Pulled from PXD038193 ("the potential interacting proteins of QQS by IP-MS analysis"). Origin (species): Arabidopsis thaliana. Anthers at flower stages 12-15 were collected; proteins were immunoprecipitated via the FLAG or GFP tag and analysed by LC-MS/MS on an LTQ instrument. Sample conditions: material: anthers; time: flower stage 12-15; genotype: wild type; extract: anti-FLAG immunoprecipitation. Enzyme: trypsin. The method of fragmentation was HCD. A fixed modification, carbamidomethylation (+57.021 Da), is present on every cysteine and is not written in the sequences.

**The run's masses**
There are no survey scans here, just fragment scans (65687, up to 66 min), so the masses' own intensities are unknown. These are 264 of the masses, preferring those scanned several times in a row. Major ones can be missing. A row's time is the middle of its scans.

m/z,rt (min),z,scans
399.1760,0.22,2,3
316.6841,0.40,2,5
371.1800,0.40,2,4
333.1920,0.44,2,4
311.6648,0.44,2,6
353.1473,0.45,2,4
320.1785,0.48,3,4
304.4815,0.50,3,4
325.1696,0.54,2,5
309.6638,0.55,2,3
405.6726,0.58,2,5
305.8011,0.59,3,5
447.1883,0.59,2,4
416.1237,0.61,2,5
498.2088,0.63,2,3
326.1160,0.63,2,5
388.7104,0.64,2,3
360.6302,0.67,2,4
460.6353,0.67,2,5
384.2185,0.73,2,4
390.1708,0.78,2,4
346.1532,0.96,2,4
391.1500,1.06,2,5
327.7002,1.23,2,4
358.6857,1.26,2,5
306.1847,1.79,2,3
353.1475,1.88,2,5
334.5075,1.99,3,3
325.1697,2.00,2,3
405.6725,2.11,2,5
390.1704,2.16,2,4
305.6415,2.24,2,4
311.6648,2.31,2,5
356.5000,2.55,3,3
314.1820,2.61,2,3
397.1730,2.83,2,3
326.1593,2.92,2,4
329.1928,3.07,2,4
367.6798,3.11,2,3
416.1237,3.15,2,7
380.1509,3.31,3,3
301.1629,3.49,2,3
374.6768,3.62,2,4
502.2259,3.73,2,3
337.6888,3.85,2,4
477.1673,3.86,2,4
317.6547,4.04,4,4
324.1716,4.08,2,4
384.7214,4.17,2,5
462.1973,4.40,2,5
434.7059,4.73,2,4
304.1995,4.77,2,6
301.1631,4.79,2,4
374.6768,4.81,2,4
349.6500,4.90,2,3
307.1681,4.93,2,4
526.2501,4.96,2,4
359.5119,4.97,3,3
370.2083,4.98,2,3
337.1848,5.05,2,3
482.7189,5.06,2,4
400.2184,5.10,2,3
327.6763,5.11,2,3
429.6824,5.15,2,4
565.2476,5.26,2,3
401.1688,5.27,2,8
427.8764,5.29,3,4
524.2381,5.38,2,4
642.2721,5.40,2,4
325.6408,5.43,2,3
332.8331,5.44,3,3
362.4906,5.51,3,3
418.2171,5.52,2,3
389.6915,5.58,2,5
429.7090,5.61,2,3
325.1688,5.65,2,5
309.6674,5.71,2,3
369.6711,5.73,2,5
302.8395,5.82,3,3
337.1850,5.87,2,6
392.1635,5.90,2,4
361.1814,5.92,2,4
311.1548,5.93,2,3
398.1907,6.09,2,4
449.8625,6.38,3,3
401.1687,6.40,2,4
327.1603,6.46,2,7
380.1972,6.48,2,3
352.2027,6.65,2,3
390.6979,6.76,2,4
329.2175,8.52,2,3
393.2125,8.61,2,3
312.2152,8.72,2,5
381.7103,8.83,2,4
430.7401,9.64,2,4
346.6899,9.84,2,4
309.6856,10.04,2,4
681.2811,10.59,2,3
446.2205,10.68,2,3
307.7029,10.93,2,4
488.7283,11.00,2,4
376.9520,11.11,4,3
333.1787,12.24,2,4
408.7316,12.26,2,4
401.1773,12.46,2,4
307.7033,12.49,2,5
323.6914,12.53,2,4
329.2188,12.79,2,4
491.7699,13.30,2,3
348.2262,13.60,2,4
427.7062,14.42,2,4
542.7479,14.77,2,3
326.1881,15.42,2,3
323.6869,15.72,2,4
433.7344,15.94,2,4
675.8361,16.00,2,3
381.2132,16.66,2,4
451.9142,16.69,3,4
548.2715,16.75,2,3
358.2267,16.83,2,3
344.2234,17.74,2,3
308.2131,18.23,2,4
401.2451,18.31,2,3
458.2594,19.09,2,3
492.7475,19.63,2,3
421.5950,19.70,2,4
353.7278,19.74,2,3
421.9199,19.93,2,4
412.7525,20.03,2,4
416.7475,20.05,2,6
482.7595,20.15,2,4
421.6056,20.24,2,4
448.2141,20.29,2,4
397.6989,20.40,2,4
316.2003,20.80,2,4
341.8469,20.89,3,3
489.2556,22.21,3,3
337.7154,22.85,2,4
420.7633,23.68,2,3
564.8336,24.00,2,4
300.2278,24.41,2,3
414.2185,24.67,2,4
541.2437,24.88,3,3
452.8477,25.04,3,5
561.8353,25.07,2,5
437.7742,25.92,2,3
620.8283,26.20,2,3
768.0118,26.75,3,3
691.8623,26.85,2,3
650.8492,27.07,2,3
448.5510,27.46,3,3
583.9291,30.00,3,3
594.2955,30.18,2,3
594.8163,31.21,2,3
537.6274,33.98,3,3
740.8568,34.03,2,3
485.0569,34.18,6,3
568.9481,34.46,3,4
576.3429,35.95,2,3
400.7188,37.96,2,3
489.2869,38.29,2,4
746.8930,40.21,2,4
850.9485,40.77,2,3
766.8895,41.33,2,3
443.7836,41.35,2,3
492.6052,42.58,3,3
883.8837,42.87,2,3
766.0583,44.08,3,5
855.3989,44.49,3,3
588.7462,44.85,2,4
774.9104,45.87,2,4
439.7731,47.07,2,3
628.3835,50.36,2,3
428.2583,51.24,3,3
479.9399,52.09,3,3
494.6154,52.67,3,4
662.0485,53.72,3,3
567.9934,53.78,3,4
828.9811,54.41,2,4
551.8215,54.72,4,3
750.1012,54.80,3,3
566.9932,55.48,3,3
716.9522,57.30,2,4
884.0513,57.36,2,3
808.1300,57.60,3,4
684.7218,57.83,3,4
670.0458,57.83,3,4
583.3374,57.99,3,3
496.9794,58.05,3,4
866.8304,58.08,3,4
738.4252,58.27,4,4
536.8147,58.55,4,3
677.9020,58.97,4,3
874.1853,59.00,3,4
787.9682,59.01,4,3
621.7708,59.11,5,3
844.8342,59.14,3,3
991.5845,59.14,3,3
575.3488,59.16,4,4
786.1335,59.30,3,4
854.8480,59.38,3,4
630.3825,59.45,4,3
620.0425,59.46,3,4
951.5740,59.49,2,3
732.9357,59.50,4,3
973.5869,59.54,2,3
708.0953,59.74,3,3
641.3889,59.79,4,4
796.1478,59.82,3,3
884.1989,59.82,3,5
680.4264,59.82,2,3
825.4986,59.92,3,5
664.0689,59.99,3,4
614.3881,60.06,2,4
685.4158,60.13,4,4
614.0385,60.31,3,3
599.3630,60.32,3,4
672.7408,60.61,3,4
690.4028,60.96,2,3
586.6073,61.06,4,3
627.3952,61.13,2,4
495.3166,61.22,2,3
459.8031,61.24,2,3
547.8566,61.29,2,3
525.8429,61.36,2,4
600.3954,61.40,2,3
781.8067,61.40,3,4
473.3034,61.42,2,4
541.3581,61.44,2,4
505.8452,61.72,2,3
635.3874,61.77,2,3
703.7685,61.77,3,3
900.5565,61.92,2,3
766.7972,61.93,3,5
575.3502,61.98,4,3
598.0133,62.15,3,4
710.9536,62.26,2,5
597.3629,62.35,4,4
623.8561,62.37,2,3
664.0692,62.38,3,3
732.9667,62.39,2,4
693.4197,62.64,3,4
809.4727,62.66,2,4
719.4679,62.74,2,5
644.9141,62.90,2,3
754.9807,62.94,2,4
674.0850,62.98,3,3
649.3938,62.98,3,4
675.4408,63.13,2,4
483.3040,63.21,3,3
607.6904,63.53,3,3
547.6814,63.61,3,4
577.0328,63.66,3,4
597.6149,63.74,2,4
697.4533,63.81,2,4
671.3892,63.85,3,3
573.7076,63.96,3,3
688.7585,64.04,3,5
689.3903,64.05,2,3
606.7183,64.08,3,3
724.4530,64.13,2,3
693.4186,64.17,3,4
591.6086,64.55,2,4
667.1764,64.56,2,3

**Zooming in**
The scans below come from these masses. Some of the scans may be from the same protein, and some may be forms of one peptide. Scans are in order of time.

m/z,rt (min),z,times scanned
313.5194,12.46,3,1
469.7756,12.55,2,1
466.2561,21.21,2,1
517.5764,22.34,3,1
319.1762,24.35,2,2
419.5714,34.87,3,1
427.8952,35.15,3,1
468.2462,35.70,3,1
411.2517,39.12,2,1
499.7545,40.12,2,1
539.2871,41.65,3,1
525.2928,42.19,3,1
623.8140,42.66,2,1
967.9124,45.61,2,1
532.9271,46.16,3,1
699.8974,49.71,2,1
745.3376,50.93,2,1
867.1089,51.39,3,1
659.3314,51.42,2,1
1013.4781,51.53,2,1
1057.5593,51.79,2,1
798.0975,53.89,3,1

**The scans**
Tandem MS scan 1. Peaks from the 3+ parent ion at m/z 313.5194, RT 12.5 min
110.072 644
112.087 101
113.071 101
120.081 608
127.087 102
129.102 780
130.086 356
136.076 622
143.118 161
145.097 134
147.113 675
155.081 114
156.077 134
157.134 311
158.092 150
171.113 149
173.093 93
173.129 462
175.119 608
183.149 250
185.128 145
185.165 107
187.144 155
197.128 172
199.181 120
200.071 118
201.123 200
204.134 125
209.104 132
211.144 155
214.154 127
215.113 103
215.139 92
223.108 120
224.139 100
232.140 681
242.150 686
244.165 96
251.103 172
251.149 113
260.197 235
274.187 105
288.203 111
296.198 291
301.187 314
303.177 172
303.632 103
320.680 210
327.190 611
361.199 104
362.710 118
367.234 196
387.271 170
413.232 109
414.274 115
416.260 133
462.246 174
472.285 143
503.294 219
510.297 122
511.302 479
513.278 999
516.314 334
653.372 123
Assigned peaks:
  175.119 y1
  288.203 y2
  387.271 y3
  516.314 y4
  653.372 y5
  327.190 y5^2
  362.710 y6^2
  413.232 y7^2
  215.139 b2
  158.092 y1-17
  197.128 b2-18
  187.144 a2
  110.072 immonium H
  112.087 immonium R-17
Leading candidate: LTAHEVLR
Estimated confidence: 99%
From: Calcium-dependent protein kinase 5 (CPK5, Q38871) (or a close relative)

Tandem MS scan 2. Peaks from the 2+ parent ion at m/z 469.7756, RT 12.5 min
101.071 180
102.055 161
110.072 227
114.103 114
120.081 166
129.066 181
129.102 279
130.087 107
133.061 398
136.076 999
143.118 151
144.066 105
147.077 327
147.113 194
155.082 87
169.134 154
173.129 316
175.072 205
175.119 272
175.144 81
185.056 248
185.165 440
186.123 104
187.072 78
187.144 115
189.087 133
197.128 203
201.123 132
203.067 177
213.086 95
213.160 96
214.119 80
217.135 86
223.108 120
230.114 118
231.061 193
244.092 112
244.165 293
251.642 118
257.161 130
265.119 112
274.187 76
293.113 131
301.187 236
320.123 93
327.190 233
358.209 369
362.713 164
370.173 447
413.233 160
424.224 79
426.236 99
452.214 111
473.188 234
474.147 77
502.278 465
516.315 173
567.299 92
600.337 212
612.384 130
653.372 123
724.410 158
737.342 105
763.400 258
Same neutral mass as scan 1, at another charge and at about the same time. Shared peaks include that scan's y1, y4, y5, y5^2, y6^2 and y7^2.
Assigned peaks:
  175.119 y1
  516.315 y4
  653.372 y5
  327.190 y5^2
  724.410 y6
  362.713 y6^2
  413.233 y7^2
  197.128 b2-18
  187.144 a2
  102.055 immonium E
  110.072 immonium H
Leading candidate: LTAHEVLR
Estimated confidence: 98%
From: Calcium-dependent protein kinase 5 (CPK5, Q38871) (or a close relative)

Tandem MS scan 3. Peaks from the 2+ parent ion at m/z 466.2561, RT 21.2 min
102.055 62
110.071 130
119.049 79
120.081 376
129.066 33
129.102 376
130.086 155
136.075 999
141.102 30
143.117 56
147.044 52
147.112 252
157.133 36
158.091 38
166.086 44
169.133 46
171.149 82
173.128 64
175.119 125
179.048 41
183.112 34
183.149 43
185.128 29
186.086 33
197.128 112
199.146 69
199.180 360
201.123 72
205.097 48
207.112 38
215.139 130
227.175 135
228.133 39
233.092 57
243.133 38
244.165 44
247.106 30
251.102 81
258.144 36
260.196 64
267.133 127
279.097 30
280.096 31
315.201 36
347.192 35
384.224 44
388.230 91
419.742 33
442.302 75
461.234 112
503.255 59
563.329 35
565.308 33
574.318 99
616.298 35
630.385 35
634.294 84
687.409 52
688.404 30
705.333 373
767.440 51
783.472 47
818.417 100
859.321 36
Assigned peaks:
  175.119 y1
  388.230 y3
  503.255 y4
  634.294 y5
  705.333 y6
  818.417 y7
  227.175 b2
  158.091 y1-17
  199.180 a2
Leading candidate: ILAMDVNR
Estimated confidence: 99%
From: Caffeoyl-CoA O-methyltransferase 1 (CCOAOMT1, O49499)

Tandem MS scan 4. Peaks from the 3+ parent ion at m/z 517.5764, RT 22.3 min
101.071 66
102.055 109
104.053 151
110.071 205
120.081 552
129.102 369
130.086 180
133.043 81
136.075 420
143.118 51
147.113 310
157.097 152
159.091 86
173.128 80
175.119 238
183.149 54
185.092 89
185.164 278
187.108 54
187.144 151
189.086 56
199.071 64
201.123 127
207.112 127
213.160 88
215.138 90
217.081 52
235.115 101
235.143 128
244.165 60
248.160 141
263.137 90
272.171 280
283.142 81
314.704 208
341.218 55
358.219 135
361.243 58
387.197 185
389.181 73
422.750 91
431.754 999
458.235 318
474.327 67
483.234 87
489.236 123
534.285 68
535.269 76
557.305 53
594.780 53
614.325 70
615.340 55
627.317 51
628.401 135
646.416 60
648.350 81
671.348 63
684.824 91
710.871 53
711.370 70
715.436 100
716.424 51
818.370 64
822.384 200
Assigned peaks:
  175.119 y1
  387.197 y3
  458.235 y4
  557.305 y5
  614.325 y6
  235.115 b2
  534.285 b4
  102.055 immonium E
  110.071 immonium H
  133.043 immonium C(cam)
  159.091 immonium W
Leading candidate: HPWICENGVAPDR
Estimated confidence: 90%
From: Calcium-dependent protein kinase 5 (CPK5, Q38871) (or a close relative)

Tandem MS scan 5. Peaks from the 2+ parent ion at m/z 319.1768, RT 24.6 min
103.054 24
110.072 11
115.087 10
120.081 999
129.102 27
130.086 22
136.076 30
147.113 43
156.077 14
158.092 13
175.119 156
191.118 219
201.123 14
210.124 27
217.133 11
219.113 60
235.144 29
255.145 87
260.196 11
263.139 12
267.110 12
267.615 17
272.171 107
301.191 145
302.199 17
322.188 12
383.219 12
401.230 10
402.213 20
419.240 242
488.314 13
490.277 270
Assigned peaks: nothing assigned
Leading candidate: unassigned

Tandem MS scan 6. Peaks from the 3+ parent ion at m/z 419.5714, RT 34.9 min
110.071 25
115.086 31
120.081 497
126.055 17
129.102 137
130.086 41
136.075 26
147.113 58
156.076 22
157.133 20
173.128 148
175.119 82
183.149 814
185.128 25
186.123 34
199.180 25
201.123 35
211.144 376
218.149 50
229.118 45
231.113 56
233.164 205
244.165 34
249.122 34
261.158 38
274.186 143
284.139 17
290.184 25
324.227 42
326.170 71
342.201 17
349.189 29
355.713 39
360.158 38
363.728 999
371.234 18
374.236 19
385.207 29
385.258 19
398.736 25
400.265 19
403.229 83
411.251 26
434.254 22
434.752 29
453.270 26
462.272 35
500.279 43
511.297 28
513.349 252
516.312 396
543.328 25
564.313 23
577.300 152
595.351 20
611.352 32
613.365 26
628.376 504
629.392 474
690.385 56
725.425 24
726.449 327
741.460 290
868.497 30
Assigned peaks:
  147.113 y1
  261.158 y2
  374.236 y3
  511.297 y4
  725.425 y6
  398.736 y7^2
  434.254 y8^2
  129.102 y1-18
  130.086 y1-17
  249.122 a2
  110.071 immonium H
  120.081 immonium F
Leading candidate: EFLAATLHINK
Estimated confidence: 40%
Not ruled out: EFIAATIHLNK (prob. 40%); EFIAATLHLNK (prob. 5%); EFLAATIHLNK (prob. 5%)
From: Calcium-dependent protein kinase 5 (CPK5, Q38871) (or a close relative)
Looks chimeric with: FLDLMAK, charge 2, m/z 419.23; its peaks: y2 218.149, y3 349.189, y4 462.272, y5 577.300, y6 690.385

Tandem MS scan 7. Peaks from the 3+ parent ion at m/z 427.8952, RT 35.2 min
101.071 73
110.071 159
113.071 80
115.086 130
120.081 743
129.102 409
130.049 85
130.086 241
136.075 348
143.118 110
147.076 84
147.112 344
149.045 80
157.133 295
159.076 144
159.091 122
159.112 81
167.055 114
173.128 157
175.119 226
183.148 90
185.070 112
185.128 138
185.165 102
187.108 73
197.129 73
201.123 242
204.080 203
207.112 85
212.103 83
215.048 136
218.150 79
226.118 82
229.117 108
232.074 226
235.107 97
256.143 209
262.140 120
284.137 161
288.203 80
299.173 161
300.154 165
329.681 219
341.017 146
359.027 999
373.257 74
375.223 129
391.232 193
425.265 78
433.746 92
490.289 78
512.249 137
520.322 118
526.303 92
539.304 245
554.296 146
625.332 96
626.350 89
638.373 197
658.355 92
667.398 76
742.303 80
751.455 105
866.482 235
Assigned peaks:
  175.119 y1
  288.203 y2
  425.265 y3
  539.304 y4
  638.373 y5
  751.455 y6
  866.482 y7
  433.746 y7^2
  490.289 y8^2
  232.074 b2
  204.080 a2
  110.071 immonium H
Leading candidate: ACALDLVNHIR
Estimated confidence: 99%
From: Methylenetetrahydrofolate reductase (NADH) 1 (MTHFR1, Q9SE60)

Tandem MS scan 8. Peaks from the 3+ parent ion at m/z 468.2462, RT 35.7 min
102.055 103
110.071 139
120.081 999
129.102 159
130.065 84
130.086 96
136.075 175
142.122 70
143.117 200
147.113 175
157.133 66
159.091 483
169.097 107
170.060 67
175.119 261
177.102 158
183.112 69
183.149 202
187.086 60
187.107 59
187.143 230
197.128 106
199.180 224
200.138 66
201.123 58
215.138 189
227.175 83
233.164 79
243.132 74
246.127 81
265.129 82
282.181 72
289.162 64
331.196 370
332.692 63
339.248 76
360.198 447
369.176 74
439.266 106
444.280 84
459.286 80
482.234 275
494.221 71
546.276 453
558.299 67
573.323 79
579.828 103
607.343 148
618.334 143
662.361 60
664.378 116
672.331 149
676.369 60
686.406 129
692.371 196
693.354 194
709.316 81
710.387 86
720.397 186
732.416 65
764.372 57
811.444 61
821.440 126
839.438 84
Assigned peaks:
  175.119 y1
  289.162 y2
  360.198 y3
  546.276 y4
  579.828 y9^2
  710.387 b6
  265.129 y4-17^2
  482.234 b4-18
  692.371 b6-18
  839.438 b7-18
  102.055 a1
  120.081 immonium F
  159.091 immonium W
Leading candidate: EDVRPIFWANR
Estimated confidence: 99%
From: Methylenetetrahydrofolate reductase (NADH) 1 (MTHFR1, Q9SE60) (or a close relative)

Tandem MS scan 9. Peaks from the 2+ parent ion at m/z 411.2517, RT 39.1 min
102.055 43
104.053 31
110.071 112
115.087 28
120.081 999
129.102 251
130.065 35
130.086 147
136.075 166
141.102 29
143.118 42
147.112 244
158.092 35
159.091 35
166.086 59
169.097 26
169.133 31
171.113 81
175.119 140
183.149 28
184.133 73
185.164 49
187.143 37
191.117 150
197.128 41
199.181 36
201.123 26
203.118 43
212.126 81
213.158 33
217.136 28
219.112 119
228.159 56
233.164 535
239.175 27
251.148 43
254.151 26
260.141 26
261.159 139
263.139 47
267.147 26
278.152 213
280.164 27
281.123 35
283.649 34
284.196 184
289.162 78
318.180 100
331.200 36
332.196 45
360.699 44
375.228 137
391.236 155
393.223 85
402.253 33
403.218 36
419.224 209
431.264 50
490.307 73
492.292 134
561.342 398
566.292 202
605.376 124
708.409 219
Assigned peaks:
  147.112 y1
  278.152 y2
  391.236 y3
  490.307 y4
  561.342 y5
  708.409 y6
  261.159 b2
  332.196 b3
  431.264 b4
  129.102 y1-18
  130.086 y1-17
  260.141 y2-18
  233.164 a2
  143.118 int(AV-28)
  171.113 int(AV)
  185.164 int(VL-28)
  191.117 int(FA-28)
  213.158 int(VL)
  219.112 int(FA)
  284.196 int(AVL)
  318.180 int(FAV)
  104.053 immonium M
  120.081 immonium F
Leading candidate: LFAVLMK
Estimated confidence: 99%
From: TOG domain-containing protein (AN1_LOCUS22780, A0A654G2K9)

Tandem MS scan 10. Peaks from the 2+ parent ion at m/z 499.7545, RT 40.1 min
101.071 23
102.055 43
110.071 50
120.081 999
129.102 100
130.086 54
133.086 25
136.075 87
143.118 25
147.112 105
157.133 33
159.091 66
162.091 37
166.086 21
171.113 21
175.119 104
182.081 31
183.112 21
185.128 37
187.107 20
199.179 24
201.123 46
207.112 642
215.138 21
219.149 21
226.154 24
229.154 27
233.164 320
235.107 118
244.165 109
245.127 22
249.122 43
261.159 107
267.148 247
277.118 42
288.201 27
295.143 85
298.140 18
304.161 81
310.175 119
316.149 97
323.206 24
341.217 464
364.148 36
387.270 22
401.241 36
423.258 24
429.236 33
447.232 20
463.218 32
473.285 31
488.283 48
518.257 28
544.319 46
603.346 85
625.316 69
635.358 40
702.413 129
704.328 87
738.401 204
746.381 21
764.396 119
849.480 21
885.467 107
Assigned peaks:
  147.112 y1
  244.165 y2
  341.217 y3
  488.283 y4
  635.358 y5
  764.396 y6
  235.107 b2
  364.148 b3
  129.102 y1-18
  130.086 y1-17
  226.154 y2-18
  323.206 y3-18
  746.381 y6-18
  447.232 y7-18^2
  207.112 a2
  245.127 int(FP)
  249.122 int(FE-28)
  267.148 int(FF-28)
  277.118 int(FE)
  295.143 int(FF)
  102.055 immonium E
  120.081 immonium F
Leading candidate: SFEFFPPK
Estimated confidence: 99%
From: Methylenetetrahydrofolate reductase (NADH) 1 (MTHFR1, Q9SE60) (or a close relative)

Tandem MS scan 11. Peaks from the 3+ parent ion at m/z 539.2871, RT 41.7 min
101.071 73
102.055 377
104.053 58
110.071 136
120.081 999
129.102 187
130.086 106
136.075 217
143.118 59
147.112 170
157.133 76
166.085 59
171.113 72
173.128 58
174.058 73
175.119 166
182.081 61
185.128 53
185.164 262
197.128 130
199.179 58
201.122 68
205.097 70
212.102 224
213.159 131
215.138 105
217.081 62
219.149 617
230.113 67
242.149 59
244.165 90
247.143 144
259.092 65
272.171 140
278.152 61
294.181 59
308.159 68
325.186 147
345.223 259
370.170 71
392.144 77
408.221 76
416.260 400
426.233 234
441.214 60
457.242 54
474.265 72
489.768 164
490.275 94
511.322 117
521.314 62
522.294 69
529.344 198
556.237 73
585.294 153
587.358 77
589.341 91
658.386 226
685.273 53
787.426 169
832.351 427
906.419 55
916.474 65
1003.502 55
Assigned peaks:
  175.119 y1
  345.223 y3
  416.260 y4
  529.344 y5
  658.386 y6
  787.426 y7
  916.474 y8
  1003.502 y9
  213.159 b2
  185.164 a2
  242.149 int(IAG)
  102.055 immonium E
Leading candidate: VIAESLSEEEIAGLR
Estimated confidence: 99%
From: Calcium-dependent protein kinase 5 (CPK5, Q38871) (or a close relative)

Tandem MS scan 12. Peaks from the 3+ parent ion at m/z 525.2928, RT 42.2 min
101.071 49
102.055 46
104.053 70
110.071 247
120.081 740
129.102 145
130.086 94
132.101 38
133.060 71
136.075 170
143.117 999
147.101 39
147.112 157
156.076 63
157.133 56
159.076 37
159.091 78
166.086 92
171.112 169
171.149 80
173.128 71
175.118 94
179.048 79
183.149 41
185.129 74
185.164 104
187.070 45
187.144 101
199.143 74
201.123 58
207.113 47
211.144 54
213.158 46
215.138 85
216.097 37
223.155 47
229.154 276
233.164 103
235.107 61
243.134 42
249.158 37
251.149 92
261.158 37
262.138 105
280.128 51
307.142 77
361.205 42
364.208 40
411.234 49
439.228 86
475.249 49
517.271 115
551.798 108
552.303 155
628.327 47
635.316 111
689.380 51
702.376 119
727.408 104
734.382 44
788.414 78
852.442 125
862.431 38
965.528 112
Assigned peaks:
  147.112 y1
  262.138 y2
  361.205 y3
  475.249 y4
  689.380 y6
  852.442 y7
  965.528 y8
  551.798 y9^2
  702.376 y12^2
  171.112 b2
  129.102 y1-18
  130.086 y1-17
  143.117 a2
  439.228 int(TSLH)
  110.071 immonium H
  136.075 immonium Y
Leading candidate: GITSLHLYTLNVDK
Estimated confidence: 99%
From: Methylenetetrahydrofolate reductase (NADH) 1 (MTHFR1, Q9SE60)

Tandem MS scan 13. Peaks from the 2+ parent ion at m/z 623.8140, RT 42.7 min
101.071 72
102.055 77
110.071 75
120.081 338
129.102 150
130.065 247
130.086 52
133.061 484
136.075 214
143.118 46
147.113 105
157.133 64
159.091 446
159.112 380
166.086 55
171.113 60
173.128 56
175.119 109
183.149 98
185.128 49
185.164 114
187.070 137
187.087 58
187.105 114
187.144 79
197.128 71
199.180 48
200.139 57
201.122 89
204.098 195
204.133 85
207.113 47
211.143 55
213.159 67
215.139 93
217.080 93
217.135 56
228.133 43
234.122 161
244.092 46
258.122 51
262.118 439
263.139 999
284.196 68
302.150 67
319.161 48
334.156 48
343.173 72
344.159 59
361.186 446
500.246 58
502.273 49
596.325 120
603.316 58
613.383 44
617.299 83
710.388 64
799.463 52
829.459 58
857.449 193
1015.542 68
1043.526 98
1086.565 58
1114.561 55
Against scan 8, this peptide measures about 156.10 Da lighter. The peaks in common include that scan's b6. Moved by the same mass: that scan's y2 to 133.061 (y1 here), y3 to 204.098 (y2 here).
Assigned peaks:
  133.061 y1
  204.098 y2
  500.246 b4
  710.388 b6
  857.449 b7
  1043.526 b8
  1114.561 b9
  187.070 y2-17
  102.055 a1
  217.080 a2
  829.459 a7
  1086.565 a9
  120.081 immonium F
  159.091 immonium W
Leading candidate: EDVRPIFWAN
Estimated confidence: 98%
From: Methylenetetrahydrofolate reductase (NADH) 1 (MTHFR1, Q9SE60) (or a close relative)

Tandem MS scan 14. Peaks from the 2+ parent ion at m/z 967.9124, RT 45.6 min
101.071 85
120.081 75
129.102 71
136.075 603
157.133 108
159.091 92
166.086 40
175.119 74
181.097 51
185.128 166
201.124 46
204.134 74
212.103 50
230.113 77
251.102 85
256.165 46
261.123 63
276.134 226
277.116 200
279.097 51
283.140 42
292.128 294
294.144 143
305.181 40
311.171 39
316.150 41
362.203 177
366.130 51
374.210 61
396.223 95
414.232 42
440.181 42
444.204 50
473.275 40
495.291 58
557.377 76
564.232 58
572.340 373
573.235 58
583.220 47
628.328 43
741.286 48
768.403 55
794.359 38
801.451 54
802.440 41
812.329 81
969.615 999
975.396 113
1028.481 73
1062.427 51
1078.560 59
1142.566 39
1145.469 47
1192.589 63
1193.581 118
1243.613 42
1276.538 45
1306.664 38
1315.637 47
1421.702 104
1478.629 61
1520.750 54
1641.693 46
Assigned peaks:
  166.086 y1
  294.144 y2
  583.220 b5
  741.286 b7
  812.329 b8
  975.396 b9
  1062.427 b10
  1276.538 b12
  1478.629 b14
  1641.693 b15
  276.134 y2-18
  277.116 y2-17
  440.181 y3-17
  1145.469 b11-18
  573.235 b11-18^2
  212.103 int(SAA-18)
  230.113 int(SAA)
  316.150 int(LSD)
  366.130 int(SDY)
  101.071 immonium Q
  120.081 immonium F
  136.075 immonium Y
  159.091 immonium W
Leading candidate: WGDSHSAAYSTLSDYQF
Estimated confidence: 99%
From: Methylenetetrahydrofolate reductase (NADH) 1 (MTHFR1, Q9SE60)

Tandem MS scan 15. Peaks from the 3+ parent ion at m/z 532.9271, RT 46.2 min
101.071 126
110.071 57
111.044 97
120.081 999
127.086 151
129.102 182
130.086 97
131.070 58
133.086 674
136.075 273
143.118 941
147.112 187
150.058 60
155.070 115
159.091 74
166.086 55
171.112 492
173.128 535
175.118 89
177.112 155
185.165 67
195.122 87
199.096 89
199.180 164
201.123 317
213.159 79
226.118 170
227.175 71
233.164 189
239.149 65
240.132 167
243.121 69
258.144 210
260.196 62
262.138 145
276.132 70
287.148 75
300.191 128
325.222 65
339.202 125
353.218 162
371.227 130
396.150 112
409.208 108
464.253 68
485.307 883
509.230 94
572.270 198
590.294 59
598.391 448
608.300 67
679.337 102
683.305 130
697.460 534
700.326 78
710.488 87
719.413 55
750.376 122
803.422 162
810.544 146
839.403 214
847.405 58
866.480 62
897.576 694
Assigned peaks:
  147.112 y1
  262.138 y2
  409.208 y3
  572.270 y4
  700.326 y5
  847.405 y6
  396.150 b3
  509.230 b4
  608.300 b5
  679.337 b6
  750.376 b7
  129.102 y1-18
  130.086 y1-17
  683.305 y5-17
  590.294 b5-18
  101.071 immonium Q
  110.071 immonium H
  120.081 immonium F
  136.075 immonium Y
Leading candidate: EEHLVAAFQYFDK
Estimated confidence: 99%
From: Calcium-dependent protein kinase 5 (CPK5, Q38871)

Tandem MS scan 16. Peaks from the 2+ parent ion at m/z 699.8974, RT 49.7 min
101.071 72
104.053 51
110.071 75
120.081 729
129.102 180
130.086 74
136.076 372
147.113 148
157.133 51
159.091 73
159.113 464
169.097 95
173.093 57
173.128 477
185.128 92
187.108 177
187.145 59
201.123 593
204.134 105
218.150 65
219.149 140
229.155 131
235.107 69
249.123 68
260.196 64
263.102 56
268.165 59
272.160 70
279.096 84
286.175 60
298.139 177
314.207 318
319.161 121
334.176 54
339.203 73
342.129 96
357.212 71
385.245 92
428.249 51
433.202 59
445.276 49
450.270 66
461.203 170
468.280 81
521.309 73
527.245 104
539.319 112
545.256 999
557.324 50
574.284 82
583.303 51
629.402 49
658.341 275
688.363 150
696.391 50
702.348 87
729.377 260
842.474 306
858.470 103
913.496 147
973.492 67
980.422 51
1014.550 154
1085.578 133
Assigned peaks:
  147.113 y1
  204.134 y2
  319.161 y3
  545.256 y5
  658.341 y6
  729.377 y7
  913.496 y9
  1014.550 y10
  1085.578 y11
  201.123 b2
  314.207 b3
  385.245 b4
  557.324 b6
  129.102 y1-18
  130.086 y1-17
  187.108 y2-17
  527.245 y5-18
  468.280 b5-18
  539.319 b6-18
  173.128 a2
  157.133 int(LA-28)
  173.093 int(AT)
  185.128 int(LA)
  268.165 int(LAT-18)
  286.175 int(LAT)
  342.129 int(PED)
  357.212 int(LATA)
Leading candidate: SLLATALALPEDGK
Estimated confidence: 99%
From: Caffeoyl-CoA O-methyltransferase 1 (CCOAOMT1, O49499)

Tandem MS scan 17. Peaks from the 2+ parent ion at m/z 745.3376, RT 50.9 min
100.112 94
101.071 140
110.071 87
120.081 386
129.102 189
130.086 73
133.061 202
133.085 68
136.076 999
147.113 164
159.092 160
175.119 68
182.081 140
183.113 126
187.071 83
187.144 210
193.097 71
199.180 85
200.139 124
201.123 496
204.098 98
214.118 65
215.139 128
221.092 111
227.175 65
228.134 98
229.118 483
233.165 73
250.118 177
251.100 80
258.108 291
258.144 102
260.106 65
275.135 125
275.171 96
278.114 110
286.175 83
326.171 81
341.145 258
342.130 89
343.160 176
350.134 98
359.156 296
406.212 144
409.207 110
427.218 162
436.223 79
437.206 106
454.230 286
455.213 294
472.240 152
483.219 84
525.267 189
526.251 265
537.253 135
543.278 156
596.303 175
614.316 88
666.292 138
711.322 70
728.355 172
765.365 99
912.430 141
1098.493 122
Assigned peaks:
  147.113 y1
  275.171 y2
  406.212 y3
  537.253 y4
  666.292 y5
  765.365 y6
  912.430 y7
  1098.493 y9
  229.118 b2
  129.102 y1-18
  130.086 y1-17
  258.144 y2-17
  201.123 a2
  350.134 int(YGE)
  101.071 immonium Q
  120.081 immonium F
  136.076 immonium Y
Leading candidate: IDYGEFVEMMQK
Estimated confidence: 99%
From: Calcium-dependent protein kinase 5 (CPK5, Q38871)

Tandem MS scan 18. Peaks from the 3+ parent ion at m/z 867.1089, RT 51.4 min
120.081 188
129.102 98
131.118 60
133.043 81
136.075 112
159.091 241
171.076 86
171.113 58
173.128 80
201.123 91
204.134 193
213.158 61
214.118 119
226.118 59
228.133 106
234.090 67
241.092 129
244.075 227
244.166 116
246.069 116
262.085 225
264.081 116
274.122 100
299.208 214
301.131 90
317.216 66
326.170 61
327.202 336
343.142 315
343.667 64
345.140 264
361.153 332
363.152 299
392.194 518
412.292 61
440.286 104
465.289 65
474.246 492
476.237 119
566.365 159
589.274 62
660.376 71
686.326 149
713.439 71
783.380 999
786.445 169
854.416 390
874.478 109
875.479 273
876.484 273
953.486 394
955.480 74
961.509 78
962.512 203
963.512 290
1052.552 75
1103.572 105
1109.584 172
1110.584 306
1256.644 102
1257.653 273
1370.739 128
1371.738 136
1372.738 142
Assigned peaks:
  474.246 y4
  589.274 y5
  686.326 y6
  343.667 y6^2
  783.380 y7
  392.194 y7^2
  854.416 y8
  953.486 y9
  1052.552 y10
  171.113 b2
  228.133 b3
  327.202 b4
  440.286 b5
  660.376 b7
  1103.572 b11
  299.208 a4
  412.292 a5
  214.118 int(GGV)
  136.075 immonium Y
  159.091 immonium W
Leading candidate: IGGVIGYDNTLWNGSVVAPPDAPMR
Estimated confidence: 98%
From: Caffeoyl-CoA O-methyltransferase 1 (CCOAOMT1, O49499)

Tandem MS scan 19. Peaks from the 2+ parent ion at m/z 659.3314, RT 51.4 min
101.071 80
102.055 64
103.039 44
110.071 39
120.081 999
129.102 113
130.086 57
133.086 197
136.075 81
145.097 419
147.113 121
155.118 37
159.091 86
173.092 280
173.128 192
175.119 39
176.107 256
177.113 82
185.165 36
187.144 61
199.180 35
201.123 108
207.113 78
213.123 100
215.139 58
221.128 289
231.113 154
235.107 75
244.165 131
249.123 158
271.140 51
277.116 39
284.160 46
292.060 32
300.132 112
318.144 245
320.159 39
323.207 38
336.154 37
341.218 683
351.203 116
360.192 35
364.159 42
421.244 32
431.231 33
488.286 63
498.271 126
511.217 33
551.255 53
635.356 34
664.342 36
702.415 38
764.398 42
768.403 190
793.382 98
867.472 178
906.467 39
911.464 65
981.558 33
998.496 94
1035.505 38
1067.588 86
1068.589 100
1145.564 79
Against scan 10, the neutral mass is about 319.15 Da heavier. Shared peaks include scan 10's y1, y2, y3, y4, y5 and y6.
Assigned peaks:
  147.113 y1
  244.165 y2
  341.218 y3
  488.286 y4
  635.356 y5
  764.398 y6
  911.464 y7
  998.496 y8
  1145.564 y9
  173.092 b2
  320.159 b3
  129.102 y1-18
  130.086 y1-17
  323.207 y3-18
  145.097 a2
  207.113 int(FS-28)
  235.107 int(FS)
  249.123 int(FE-28)
  277.116 int(FE)
  511.217 int(FSFE)
  102.055 immonium E
  120.081 immonium F
Leading candidate: TAFSFEFFPPK
Estimated confidence: 99%
From: Methylenetetrahydrofolate reductase (NADH) 1 (MTHFR1, Q9SE60) (or a close relative)

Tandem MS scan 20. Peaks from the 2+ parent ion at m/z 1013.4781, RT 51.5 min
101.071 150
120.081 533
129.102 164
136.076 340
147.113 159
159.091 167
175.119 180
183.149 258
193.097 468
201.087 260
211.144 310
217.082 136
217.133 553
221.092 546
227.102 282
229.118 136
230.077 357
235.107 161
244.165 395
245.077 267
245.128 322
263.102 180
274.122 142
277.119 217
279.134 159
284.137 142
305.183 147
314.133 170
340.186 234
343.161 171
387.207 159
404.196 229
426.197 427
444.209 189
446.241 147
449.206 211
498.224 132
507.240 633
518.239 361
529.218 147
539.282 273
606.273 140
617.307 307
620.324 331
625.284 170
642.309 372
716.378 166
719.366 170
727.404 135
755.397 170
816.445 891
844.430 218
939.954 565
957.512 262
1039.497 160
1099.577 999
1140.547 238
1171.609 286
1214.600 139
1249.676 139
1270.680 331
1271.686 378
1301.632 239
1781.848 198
Assigned peaks:
  147.113 y1
  305.183 y3
  507.240 y5
  620.324 y6
  816.445 y8
  1099.577 y10
  1214.600 y11
  1301.632 y12
  221.092 b2
  449.206 b4
  129.102 y1-18
  193.097 a2
  120.081 immonium F
  136.076 immonium Y
  159.091 immonium W
Leading candidate: GYIDFESDPWPVISDSAK
Estimated confidence: 90%
Not ruled out: GYIDFDTDPWPVISDSAK (prob. 10%)
From: Calcium-dependent protein kinase 5 (CPK5, Q38871)

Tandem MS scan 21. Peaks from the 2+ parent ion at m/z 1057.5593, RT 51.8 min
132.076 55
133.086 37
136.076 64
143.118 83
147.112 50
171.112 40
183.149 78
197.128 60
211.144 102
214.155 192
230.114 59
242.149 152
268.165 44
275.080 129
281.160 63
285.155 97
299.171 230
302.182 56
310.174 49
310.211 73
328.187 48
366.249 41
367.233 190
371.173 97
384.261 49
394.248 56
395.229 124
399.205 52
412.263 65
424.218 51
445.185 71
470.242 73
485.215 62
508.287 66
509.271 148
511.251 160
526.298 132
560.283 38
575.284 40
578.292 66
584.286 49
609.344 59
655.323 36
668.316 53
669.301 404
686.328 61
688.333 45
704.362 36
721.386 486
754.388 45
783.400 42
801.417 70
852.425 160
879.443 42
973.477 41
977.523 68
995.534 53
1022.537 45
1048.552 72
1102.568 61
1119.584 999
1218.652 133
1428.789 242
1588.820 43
Assigned peaks:
  147.112 y1
  310.174 y2
  424.218 y3
  511.251 y4
  721.386 y6
  852.425 y7
  1022.537 y9
  1119.584 y10
  1218.652 y11
  1428.789 y13
  1588.820 y14
  242.149 b2
  299.171 b3
  526.298 b5
  686.328 b6
  995.534 b9
  704.362 y6-17
  1102.568 y10-17
  281.160 b3-18
  394.248 b4-18
  395.229 b4-17
  508.287 b5-18
  509.271 b5-17
  668.316 b6-18
  669.301 b6-17
  879.443 b8-17
  977.523 b9-18
  214.155 a2
  1048.552 prec-18^2
  143.118 int(IG-28)
  171.112 int(IG)
  183.149 int(PI-28)
  197.128 int(VP)
  211.144 int(PI)
  268.165 int(PGI)
  275.080 int(NC)
  285.155 int(GIN)
  310.211 int(PIV)
  367.233 int(IVPG)
  371.173 int(CPI)
  399.205 int(PGIM)
  445.185 int(GINC)
  470.242 int(CPIV)
  485.215 int(INCP)
  575.284 int(PISNY)
  609.344 int(PGIMPI)
  136.076 immonium Y
Leading candidate: QIGINCPIVPGIMPISNYK
Estimated confidence: 99%
From: Methylenetetrahydrofolate reductase (NADH) 1 (MTHFR1, Q9SE60)

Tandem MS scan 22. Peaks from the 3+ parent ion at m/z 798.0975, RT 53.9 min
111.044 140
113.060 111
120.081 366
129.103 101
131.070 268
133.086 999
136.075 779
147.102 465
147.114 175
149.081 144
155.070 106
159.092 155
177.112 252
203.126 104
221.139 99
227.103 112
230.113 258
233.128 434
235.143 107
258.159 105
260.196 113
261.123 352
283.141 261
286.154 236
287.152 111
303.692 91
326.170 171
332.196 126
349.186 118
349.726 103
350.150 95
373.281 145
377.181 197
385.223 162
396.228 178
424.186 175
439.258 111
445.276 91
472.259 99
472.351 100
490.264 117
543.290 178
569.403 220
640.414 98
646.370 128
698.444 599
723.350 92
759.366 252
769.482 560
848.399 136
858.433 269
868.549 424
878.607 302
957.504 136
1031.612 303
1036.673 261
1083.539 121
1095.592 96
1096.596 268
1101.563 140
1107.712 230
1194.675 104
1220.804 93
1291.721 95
Assigned peaks:
  147.114 y1
  260.196 y2
  373.281 y3
  472.351 y4
  698.444 y6
  349.726 y6^2
  769.482 y7
  868.549 y8
  1031.612 y9
  1194.675 y10
  1291.721 y11
  646.370 y11^2
  283.141 b3
  396.228 b4
  543.290 b5
  759.366 b7
  858.433 b8
  957.504 b9
  1101.563 b11
  129.103 y1-18
  1083.539 b11-18
  227.103 int(PE)
  233.128 int(PY-28)
  261.123 int(PY)
  326.170 int(PEV)
  424.186 int(PYY)
  439.258 int(PEVL)
  490.264 int(QIFT)
  120.081 immonium F
  136.075 immonium Y
Leading candidate: PGQIFTDVVGSPYYVAPEVLLK
Estimated confidence: 99%
From: Calcium-dependent protein kinase 5 (CPK5, Q38871)

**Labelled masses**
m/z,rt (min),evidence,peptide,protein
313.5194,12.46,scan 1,LTAHEVLR,CPK5 (or a close relative)
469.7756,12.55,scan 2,LTAHEVLR,CPK5 (or a close relative)
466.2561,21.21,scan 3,ILAMDVNR,CCOAOMT1
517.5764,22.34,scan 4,HPWICENGVAPDR,CPK5 (or a close relative)
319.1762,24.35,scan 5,unknown,-
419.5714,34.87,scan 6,EFLAATLHINK (I or L uncertain),CPK5 (or a close relative)
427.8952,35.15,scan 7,ACALDLVNHIR,MTHFR1
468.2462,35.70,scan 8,EDVRPIFWANR,MTHFR1 (or a close relative)
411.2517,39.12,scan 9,LFAVLMK,TOG domain-containing protein (A0A654G2K9)
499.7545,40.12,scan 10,SFEFFPPK,MTHFR1 (or a close relative)
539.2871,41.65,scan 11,VIAESLSEEEIAGLR,CPK5 (or a close relative)
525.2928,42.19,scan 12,GITSLHLYTLNVDK,MTHFR1
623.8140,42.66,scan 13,EDVRPIFWAN,MTHFR1 (or a close relative)
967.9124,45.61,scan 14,WGDSHSAAYSTLSDYQF,MTHFR1
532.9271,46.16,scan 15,EEHLVAAFQYFDK,CPK5
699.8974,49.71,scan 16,SLLATALALPEDGK,CCOAOMT1
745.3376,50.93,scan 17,IDYGEFVEMMQK,CPK5
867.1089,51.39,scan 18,IGGVIGYDNTLWNGSVVAPPDAPMR,CCOAOMT1
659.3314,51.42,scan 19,TAFSFEFFPPK,MTHFR1 (or a close relative)
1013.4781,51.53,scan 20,GYIDFESDPWPVISDSAK,CPK5
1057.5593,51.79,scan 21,QIGINCPIVPGIMPISNYK,MTHFR1
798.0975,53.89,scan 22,PGQIFTDVVGSPYYVAPEVLLK,CPK5

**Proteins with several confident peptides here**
- Scans 1, 2, 4, 6, 11, 15, 17, 20 and 22: 8 peptides of Calcium-dependent protein kinase 5 (CPK5, Q38871). These scans cover residues 251-272, 312-329, 344-364, 390-404, 458-468, 472-484 and 524-535 of its 556 residues. 4 of the peptides could also come from a close relative.
- Scans 3, 16 and 18: 3 peptides of Caffeoyl-CoA O-methyltransferase 1 (CCOAOMT1, O49499). These scans cover residues 105-126 and 194-218 of its 259 residues.
- Scans 7, 8, 10, 12, 13, 14, 19 and 21: 8 peptides of Methylenetetrahydrofolate reductase (NADH) 1 (MTHFR1, Q9SE60). These scans cover residues 16-26, 129-139, 210-228, 278-291, 325-335 and 354-370 of its 592 residues. 4 of the peptides could also come from a close relative.